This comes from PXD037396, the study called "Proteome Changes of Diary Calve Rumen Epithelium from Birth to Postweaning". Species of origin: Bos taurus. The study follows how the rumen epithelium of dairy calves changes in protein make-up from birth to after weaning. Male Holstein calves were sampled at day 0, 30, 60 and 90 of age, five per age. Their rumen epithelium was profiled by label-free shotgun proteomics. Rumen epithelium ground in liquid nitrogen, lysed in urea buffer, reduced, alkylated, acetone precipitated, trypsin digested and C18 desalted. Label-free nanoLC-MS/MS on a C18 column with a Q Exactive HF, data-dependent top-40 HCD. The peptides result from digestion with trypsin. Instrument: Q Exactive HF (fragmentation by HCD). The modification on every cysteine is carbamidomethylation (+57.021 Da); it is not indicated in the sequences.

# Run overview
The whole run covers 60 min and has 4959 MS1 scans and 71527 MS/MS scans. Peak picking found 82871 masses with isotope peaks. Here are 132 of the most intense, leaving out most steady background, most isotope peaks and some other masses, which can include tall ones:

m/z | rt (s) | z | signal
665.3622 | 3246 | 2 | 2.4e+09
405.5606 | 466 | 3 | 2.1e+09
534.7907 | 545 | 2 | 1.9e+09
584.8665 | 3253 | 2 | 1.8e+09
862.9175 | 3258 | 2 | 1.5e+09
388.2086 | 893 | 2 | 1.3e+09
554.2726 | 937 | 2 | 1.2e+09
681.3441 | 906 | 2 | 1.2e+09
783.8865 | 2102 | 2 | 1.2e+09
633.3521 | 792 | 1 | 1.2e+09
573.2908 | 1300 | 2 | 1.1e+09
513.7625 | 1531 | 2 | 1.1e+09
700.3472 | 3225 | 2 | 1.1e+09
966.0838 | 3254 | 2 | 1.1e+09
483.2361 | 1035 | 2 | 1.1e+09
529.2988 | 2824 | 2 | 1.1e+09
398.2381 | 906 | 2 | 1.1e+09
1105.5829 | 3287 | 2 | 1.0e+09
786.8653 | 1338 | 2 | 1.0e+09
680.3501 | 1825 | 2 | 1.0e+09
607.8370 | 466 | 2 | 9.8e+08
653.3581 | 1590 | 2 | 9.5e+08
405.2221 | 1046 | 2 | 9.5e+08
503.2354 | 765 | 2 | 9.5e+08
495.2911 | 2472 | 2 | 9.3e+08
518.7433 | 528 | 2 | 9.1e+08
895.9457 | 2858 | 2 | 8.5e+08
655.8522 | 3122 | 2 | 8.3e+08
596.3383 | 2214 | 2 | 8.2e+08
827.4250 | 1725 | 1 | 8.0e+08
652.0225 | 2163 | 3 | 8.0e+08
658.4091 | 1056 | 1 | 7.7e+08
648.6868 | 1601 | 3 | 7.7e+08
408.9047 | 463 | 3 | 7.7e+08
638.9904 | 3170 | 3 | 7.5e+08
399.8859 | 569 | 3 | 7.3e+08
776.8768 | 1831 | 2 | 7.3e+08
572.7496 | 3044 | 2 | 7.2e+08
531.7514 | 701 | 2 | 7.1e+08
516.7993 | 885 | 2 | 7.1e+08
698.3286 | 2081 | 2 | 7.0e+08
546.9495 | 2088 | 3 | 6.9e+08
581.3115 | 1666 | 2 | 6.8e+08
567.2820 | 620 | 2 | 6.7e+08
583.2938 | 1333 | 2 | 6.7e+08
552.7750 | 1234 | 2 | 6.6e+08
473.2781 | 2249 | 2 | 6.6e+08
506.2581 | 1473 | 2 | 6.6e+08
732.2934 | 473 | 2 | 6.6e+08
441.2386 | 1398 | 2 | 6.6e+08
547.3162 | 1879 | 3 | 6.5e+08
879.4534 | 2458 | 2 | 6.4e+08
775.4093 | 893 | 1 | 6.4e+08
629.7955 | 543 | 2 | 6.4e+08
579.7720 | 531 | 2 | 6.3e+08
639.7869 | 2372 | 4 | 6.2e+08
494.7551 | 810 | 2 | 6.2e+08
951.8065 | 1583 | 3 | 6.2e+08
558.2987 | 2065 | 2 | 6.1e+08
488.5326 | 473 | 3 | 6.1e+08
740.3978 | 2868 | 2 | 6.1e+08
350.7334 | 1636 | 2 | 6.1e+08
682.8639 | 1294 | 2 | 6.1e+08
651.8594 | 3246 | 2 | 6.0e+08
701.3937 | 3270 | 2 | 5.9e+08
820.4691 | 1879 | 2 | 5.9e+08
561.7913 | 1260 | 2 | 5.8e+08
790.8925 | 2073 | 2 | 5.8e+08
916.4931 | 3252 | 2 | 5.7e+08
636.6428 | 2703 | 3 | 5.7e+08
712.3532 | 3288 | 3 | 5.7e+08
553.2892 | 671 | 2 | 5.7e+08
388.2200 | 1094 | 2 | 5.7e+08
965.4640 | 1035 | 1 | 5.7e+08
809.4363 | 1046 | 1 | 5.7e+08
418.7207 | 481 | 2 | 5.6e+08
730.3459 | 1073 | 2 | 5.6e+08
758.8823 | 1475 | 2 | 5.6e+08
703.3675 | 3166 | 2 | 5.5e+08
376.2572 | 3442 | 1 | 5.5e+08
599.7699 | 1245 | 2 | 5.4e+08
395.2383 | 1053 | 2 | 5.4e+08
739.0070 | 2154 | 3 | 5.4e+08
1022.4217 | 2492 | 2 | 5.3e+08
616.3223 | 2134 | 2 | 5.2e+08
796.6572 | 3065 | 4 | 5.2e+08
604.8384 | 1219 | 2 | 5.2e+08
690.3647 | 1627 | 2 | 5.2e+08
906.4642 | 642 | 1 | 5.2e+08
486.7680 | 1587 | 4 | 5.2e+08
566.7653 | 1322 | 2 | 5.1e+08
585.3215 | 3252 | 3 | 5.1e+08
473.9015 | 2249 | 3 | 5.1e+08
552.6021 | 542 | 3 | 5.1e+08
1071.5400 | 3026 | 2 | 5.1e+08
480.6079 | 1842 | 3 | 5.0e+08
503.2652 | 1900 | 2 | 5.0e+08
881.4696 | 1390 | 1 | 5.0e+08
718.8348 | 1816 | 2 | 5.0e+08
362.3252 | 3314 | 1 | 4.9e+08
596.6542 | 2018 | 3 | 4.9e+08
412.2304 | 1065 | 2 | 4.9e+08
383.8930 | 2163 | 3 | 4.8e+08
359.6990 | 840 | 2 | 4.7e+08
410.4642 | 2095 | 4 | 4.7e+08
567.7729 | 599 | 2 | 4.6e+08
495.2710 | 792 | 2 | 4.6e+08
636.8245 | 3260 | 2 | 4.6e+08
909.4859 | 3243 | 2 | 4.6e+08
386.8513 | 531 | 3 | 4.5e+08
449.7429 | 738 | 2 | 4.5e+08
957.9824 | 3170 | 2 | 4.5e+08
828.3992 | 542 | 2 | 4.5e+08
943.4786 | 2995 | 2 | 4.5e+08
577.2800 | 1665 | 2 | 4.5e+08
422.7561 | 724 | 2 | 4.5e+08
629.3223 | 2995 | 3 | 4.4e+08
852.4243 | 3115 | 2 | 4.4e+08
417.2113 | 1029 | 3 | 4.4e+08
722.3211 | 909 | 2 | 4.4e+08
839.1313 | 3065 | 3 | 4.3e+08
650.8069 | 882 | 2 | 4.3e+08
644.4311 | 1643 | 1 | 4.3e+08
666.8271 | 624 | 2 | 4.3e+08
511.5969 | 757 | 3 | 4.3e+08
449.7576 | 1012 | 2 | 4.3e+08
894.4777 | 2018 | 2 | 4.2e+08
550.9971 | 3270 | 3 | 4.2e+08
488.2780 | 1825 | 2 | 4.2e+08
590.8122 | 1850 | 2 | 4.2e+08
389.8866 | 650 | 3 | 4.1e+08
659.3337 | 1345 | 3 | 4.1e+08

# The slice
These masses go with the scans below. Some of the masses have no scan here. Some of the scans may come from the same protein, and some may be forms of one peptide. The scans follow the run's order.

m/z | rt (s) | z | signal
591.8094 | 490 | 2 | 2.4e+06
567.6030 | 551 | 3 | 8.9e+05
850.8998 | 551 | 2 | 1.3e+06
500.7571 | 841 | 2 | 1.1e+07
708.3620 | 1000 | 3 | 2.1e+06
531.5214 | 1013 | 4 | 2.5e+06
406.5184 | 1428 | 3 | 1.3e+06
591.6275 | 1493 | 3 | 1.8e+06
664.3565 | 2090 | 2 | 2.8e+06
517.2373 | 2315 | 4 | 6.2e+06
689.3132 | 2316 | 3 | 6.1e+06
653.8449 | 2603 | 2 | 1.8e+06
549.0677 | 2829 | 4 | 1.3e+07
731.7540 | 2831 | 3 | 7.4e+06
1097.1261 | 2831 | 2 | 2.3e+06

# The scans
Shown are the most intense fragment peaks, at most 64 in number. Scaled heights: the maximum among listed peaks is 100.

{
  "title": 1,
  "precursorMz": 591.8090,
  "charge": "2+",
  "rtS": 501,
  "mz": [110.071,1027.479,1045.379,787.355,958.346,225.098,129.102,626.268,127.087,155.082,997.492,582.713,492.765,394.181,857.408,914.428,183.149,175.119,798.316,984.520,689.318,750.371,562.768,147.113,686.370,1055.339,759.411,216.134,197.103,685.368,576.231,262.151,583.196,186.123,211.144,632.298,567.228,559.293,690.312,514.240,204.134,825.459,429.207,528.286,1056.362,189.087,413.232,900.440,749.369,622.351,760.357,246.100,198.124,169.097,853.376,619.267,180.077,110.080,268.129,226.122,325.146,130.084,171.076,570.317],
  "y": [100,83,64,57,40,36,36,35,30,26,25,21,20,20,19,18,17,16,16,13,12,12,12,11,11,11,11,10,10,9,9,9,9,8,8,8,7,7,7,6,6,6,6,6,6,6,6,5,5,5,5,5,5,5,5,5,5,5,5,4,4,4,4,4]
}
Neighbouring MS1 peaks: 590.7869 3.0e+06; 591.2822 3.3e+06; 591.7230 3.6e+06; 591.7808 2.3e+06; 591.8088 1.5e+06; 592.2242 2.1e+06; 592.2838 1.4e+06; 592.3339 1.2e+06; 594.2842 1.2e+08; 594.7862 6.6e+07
Proposed peptide: GKPLPAGEEER (very likely)
Source protein: Zinc finger protein 185 with LIM domain (ZNF185, A0A3Q1MPD6)
Ion assignments: b2-NH3 169.097, y1 175.119, b2 186.123, y7^2 394.181, y5 619.267, y7 787.355, y8 900.440, y9 997.492

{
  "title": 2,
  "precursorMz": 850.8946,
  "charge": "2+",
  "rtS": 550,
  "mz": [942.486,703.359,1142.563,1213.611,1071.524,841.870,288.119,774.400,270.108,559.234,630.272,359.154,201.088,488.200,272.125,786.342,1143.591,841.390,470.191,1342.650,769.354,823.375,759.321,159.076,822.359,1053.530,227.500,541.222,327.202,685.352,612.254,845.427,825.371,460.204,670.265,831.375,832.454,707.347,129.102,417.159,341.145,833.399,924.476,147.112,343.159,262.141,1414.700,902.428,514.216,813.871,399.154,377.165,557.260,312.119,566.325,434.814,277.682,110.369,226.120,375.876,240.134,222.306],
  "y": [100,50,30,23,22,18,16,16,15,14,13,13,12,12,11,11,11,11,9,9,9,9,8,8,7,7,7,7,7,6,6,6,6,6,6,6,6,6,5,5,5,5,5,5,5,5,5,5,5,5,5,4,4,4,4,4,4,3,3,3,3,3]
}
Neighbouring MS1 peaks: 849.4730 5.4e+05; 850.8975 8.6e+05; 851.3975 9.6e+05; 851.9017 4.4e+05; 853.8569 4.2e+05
Proposed peptide: ASEAEAAEPAAPTKDDK (very likely)
Source protein: Brain acid soluble protein 1 (BASP1, P80724)
Ion assignments: y1-H2O 129.102, y1 147.112, b2 159.076, int(EA) 201.088, int(PAA) 240.134, y2 262.141, b3-H2O 270.108, int(AEA) 272.125, b3 288.119, int(PTK) 327.202, b4-H2O 341.145, int(AEAA) 343.159, b4 359.154, y3 377.165, int(SEAE) 417.159, a5 460.204, b5-H2O 470.191, b5 488.200, b6-H2O 541.222, b6 559.234, int(PAAPTK) 566.325, b7-H2O 612.254, b7 630.272, y6-H2O 685.352, y6 703.359, y14^2 707.347, b8 759.321, y7 774.400, y8 845.427, y9-H2O 924.476, y9 942.486, y10-H2O 1053.530, y10 1071.524, y11 1142.563, y12 1213.611, y13 1342.650

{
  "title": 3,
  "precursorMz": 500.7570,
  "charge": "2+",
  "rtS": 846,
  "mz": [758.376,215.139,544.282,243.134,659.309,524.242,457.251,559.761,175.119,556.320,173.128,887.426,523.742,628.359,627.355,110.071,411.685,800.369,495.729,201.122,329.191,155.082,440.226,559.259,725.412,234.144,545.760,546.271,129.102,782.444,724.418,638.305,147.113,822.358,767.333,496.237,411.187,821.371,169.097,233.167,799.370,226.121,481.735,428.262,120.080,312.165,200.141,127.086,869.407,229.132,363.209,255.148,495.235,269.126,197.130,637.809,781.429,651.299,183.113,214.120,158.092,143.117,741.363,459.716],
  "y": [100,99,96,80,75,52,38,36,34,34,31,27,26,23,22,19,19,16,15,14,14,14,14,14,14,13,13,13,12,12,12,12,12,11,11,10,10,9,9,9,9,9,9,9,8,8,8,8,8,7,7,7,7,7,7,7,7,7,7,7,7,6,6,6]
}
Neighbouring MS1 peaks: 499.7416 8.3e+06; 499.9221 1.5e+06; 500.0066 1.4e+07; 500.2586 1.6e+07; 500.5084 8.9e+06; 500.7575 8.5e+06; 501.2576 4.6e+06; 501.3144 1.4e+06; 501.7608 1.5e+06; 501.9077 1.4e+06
Proposed peptide: LEVDSPANR (near certain)
Source protein: Zinc finger protein 185 with LIM domain (ZNF185, A0A3Q1MPD6)
Ion assignments: y1-NH3 158.092, int(PA) 169.097, y1 175.119, a2 215.139, y4^2 229.132, b2 243.134, y4-NH3 440.226, y4 457.251, y5 544.282, y6 659.309, y7-NH3 741.363, y7 758.376, y8-H2O 869.407, y8 887.426

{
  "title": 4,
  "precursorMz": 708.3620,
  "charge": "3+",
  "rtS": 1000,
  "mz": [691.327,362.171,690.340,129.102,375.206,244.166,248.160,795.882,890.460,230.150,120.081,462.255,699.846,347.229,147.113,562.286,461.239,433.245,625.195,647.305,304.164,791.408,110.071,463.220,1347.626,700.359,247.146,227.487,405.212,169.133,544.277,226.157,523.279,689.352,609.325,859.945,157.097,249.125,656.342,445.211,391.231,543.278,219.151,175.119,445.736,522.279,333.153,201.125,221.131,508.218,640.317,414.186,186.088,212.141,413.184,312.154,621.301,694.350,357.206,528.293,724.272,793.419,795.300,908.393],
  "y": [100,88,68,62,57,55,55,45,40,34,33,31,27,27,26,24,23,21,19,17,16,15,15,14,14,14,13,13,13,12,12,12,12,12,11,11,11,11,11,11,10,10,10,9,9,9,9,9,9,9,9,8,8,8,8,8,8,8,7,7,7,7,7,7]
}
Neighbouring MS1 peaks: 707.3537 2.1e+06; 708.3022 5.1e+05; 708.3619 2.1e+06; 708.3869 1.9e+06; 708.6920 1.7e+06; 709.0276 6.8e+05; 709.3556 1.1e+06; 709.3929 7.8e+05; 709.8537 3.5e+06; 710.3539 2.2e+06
Proposed peptide: GVFTKPVDSSSQPHQHFPK (near certain)
Source protein: Zinc finger protein 185 with LIM domain (ZNF185, A0A3Q1MPD6)
Ion assignments: Imm-H 110.071, Imm-F 120.081, a2 129.102, y1 147.113, b2 157.097, y2-H2O 226.157, y2 244.166, b3 304.164, int(PVD) 312.154, y3 391.231, b4 405.212, y7^2 445.736, y4 528.293, b11-H2O^2 544.277, y11^2 640.317, int(PHQHF) 647.305, y5 656.342, y18^3 689.352, y6 793.419, y14^2 795.882, y15^2 859.945, y7 890.460

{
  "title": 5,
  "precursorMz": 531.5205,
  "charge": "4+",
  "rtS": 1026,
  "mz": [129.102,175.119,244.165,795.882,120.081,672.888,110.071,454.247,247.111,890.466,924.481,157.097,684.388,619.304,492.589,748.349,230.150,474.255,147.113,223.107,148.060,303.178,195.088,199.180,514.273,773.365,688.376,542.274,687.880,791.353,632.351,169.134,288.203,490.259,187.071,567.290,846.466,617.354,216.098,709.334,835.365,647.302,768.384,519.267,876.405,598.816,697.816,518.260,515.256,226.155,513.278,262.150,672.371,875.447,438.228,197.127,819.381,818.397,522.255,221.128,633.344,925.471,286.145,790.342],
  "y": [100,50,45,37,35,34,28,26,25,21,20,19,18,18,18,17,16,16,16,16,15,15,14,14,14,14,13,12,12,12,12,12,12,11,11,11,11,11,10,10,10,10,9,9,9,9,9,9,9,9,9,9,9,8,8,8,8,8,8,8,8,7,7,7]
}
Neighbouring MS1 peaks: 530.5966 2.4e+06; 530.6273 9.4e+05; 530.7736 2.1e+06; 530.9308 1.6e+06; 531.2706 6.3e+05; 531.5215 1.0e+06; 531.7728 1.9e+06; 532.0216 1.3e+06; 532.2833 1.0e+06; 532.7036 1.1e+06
The same neutral mass as scan 4, at another charge and at about the same time. Shared peaks include that scan's b2, y1, y2, y7 and y14^2.
Proposed peptide: GVFTKPVDSSSQPHQHFPK (very likely)
Source protein: Zinc finger protein 185 with LIM domain (ZNF185, A0A3Q1MPD6)
Ion assignments: Imm-H 110.071, Imm-F 120.081, a2 129.102, y1 147.113, b2 157.097, y2-H2O 226.155, y2 244.165, int(PHQHF) 647.302, y12^2 697.816, y14^2 795.882, y7 890.466

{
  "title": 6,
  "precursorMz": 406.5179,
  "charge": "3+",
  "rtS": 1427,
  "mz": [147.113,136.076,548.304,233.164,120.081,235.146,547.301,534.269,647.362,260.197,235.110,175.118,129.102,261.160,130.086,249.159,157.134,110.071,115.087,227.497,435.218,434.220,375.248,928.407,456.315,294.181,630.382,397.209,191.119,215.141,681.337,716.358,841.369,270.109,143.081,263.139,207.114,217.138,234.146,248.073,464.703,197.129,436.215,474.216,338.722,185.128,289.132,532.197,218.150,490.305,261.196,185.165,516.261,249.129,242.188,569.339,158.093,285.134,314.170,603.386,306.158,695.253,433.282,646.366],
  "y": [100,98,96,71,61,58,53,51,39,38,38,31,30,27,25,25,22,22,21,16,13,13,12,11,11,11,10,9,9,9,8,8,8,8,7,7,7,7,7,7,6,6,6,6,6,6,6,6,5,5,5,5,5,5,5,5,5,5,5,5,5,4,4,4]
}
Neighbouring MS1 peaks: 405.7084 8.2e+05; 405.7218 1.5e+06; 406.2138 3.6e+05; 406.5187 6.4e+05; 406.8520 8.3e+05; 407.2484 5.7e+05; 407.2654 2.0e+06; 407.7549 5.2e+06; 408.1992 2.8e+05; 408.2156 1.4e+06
Proposed peptide: AAFSCFHYSK (near certain)
Source protein: Mitochondrial intermembrane space import and assembly protein 40 (CHCHD4, Q2KHZ4)
Ion assignments: Imm-H 110.071, a2 115.087, Imm-F 120.081, y1-H2O 129.102, y1-NH3 130.086, Imm-Y 136.076, b2 143.081, y1 147.113, y2 234.146, y3 397.209, y7^2 464.703, y4-H2O 516.261, int(SCFH) 532.197, y4 534.269, y5 681.337, y6 841.369, y7 928.407

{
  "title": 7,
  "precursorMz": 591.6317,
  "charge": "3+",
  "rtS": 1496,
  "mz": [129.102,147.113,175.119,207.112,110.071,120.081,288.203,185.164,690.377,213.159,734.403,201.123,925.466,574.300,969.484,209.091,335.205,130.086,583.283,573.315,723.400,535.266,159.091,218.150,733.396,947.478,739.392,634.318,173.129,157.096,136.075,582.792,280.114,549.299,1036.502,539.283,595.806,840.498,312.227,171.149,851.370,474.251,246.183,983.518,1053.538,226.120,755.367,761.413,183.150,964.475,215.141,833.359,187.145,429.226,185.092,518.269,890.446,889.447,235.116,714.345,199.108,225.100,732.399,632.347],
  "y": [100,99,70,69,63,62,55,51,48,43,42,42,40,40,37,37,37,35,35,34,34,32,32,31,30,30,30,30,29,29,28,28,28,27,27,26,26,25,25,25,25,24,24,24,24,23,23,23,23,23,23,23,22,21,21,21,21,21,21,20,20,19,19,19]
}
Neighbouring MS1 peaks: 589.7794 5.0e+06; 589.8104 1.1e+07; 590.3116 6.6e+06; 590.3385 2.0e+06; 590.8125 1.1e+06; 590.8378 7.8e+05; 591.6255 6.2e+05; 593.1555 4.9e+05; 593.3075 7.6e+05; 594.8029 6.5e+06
Proposed peptide: NKENPHQWTVSFGTK (very likely)
Source protein: Transmembrane protease serine (TMPRSS11A, E1BQ07)
Ion assignments: Imm-H 110.071, Imm-F 120.081, y1-H2O 129.102, y1-NH3 130.086, y1 147.113, Imm-W 159.091, b2-NH3 226.120, y9-H2O^2 518.269, y5 539.283, b5 583.283, y10^2 595.806, y7 739.392, y9-NH3 1036.502, y9 1053.538

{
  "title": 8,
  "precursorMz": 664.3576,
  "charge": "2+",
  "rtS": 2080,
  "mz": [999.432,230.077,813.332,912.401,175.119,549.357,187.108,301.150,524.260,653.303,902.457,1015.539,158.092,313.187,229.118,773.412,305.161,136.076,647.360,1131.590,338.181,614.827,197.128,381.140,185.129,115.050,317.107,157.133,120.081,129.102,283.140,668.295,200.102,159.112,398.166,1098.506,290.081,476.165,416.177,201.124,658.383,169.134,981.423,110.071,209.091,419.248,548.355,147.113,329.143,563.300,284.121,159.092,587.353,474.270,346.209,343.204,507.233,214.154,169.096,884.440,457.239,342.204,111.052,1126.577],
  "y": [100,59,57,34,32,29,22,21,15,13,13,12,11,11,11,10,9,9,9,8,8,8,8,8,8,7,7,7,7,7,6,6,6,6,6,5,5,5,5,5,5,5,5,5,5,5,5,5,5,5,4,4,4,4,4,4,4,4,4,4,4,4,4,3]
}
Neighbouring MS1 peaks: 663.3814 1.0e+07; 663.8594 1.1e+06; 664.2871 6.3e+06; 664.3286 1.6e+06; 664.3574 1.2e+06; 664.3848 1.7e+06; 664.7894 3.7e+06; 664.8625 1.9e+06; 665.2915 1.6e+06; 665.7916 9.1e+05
Proposed peptide: LAQLEDALQQAK (very likely)
Source protein: Keratin, type II cytoskeletal 80 (KRT80, A0JND2) (or a close relative)
Ion assignments: y1-H2O 129.102, y1 147.113, a2 157.133, b2 185.129, y2-NH3 201.124, b3 313.187, y3 346.209, y4-NH3 457.239, y4 474.270, y10-H2O^2 563.300, y5 587.353, y6 658.383, y7 773.412, y8-H2O 884.440, y8 902.457, y9 1015.539, y10-NH3 1126.577
Probably co-isolated: GGDVSVCEWYR/2 at m/z 664.29, with b2 115.050, y1 175.119, b3 230.077, b4 329.143, y2 338.181, b5 416.177, y3 524.260, y4 653.303, y5 813.332, y6 912.401, y7 999.432, y8 1098.506

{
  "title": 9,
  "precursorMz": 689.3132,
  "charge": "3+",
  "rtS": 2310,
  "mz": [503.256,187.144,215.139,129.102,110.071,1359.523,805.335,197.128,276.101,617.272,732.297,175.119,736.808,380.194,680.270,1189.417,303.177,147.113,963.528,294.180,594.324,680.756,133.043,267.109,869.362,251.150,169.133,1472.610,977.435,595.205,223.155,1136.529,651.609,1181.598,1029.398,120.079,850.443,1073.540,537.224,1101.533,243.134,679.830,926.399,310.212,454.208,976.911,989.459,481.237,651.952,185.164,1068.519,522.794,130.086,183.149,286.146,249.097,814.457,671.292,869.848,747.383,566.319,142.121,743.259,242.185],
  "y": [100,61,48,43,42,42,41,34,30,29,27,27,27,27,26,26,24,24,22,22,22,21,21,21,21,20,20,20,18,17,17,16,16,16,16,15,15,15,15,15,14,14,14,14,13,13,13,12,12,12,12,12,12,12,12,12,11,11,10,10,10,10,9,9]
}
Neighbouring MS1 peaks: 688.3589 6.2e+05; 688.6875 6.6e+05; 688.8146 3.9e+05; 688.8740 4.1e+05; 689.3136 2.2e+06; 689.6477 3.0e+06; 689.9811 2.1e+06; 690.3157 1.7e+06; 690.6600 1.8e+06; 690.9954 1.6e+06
Proposed peptide: ITLEHLGICCHDYCFK (near certain)
Source protein: Zinc finger protein 185 with LIM domain (ZNF185, A0A3Q1MPD6)
Ion assignments: Imm-H 110.071, Imm-F 120.079, y1-H2O 129.102, y1-NH3 130.086, Imm-C(cam) 133.043, y1 147.113, a2 187.144, b2-H2O 197.128, b2 215.139, int(HL-CO) 223.155, int(LE) 243.134, int(EH-H2O) 249.097, int(HL) 251.150, int(EH) 267.109, y2 294.180, b3-H2O 310.212, int(LEH) 380.194, y3 454.208, int(TLEH) 481.237, b5 594.324, y8^2 595.205, y4 617.272, y10^2 680.270, y5 732.297, y11^2 736.808, y12^2 805.335, y6 869.362, y13^2 869.848, y14^2 926.399, y15^2 976.911, y7 1029.398, y8 1189.417, y10 1359.523, y11 1472.610

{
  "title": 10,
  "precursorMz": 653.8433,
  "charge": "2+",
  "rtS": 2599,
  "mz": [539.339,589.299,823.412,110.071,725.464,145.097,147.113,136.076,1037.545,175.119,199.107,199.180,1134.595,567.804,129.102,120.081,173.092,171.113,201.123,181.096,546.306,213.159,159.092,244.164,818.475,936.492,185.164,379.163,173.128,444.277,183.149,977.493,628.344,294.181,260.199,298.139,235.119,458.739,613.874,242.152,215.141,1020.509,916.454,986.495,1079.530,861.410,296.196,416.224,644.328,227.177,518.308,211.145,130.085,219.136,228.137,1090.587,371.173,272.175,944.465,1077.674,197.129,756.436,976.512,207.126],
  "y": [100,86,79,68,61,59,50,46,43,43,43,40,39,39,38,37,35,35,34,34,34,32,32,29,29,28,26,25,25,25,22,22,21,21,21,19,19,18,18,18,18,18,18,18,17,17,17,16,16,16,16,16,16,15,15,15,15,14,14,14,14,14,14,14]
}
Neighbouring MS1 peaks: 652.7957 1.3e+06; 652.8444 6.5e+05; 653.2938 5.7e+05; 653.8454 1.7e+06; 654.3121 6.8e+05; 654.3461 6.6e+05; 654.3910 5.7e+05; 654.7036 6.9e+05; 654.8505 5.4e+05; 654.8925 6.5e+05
Proposed peptide: TAPTLPHPLCSL (near certain)
Source protein: Keratin, type II cytoskeletal 80 (KRT80, A0JND2) (or a close relative)
Ion assignments: Imm-H 110.071, a2 145.097, b2 173.092, y2-H2O 201.123, y2 219.136, a3 242.152, int(PLC) 371.173, y3 379.163, int(PTLPH) 546.306, y10^2 567.804, y5 589.299, y7 823.412, y8 936.492, y9 1037.545, y10 1134.595

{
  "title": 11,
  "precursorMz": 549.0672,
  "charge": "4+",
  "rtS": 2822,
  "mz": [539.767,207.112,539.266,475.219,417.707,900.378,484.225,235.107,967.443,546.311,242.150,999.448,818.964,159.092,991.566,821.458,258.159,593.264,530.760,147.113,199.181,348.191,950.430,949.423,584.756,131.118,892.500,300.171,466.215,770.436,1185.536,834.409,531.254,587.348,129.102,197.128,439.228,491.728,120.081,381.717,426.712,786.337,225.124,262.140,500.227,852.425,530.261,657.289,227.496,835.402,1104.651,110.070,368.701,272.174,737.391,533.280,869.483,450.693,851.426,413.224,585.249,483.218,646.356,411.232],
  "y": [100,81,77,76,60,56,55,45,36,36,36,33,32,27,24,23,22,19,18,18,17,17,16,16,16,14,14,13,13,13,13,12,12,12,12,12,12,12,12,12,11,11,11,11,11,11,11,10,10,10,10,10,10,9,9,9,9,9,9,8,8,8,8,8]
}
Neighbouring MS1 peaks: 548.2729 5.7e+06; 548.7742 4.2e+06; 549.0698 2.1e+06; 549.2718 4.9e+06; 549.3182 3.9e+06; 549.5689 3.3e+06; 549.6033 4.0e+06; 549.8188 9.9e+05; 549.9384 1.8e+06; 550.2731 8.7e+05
Proposed peptide: LQITTPGAGLHLVAPHLEGIR (very likely)
Source protein: Zinc finger protein 185 with LIM domain (ZNF185, A0A3Q1MPD6)
Ion assignments: Imm-H 110.070, b2-NH3 225.124, b2 242.150, y7^2 411.232, y16^3 546.311, y5 587.348, y15^2 770.436, y16^2 818.964, y7 821.458, y17^2 869.483, y8 892.500, y9 991.566, y10 1104.651
Probably co-isolated: SFLIWVNEEDHTR/3 at m/z 549.27, with b2 235.107, b3 348.191, y3 413.224, y5 657.289, y6 786.337, y7 900.378, y8 999.448

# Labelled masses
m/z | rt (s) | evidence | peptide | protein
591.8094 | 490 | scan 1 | GKPLPAGEEER | ZNF185
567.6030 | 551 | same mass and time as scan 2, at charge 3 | ASEAEAAEPAAPTKDDK | BASP1
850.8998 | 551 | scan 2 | ASEAEAAEPAAPTKDDK | BASP1
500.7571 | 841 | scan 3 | LEVDSPANR | ZNF185
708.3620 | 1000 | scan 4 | GVFTKPVDSSSQPHQHFPK | ZNF185
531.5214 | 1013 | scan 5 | GVFTKPVDSSSQPHQHFPK | ZNF185
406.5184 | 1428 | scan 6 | AAFSCFHYSK | CHCHD4
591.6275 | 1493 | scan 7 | NKENPHQWTVSFGTK | TMPRSS11A
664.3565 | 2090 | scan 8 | LAQLEDALQQAK | KRT80 (or a close relative)
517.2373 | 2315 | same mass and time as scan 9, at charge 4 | ITLEHLGICCHDYCFK | ZNF185
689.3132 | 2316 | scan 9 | ITLEHLGICCHDYCFK | ZNF185
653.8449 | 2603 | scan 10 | TAPTLPHPLCSL | KRT80 (or a close relative)
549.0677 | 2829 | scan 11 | LQITTPGAGLHLVAPHLEGIR | ZNF185
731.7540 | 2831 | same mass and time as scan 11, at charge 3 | LQITTPGAGLHLVAPHLEGIR | ZNF185
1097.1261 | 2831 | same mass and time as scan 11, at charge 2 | LQITTPGAGLHLVAPHLEGIR | ZNF185

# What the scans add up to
- Scans 1, 3, 4, 5, 9 and 11: 5 peptides of Zinc finger protein 185 with LIM domain (ZNF185, A0A3Q1MPD6). These scans cover residues 15-25, 93-111, 253-273, 525-533 and 640-655 of its 687 residues.
- Scans 8 and 10: 2 peptides of Keratin, type II cytoskeletal 80 (KRT80, A0JND2). These scans cover residues 345-356 and 411-422 of its 422 residues.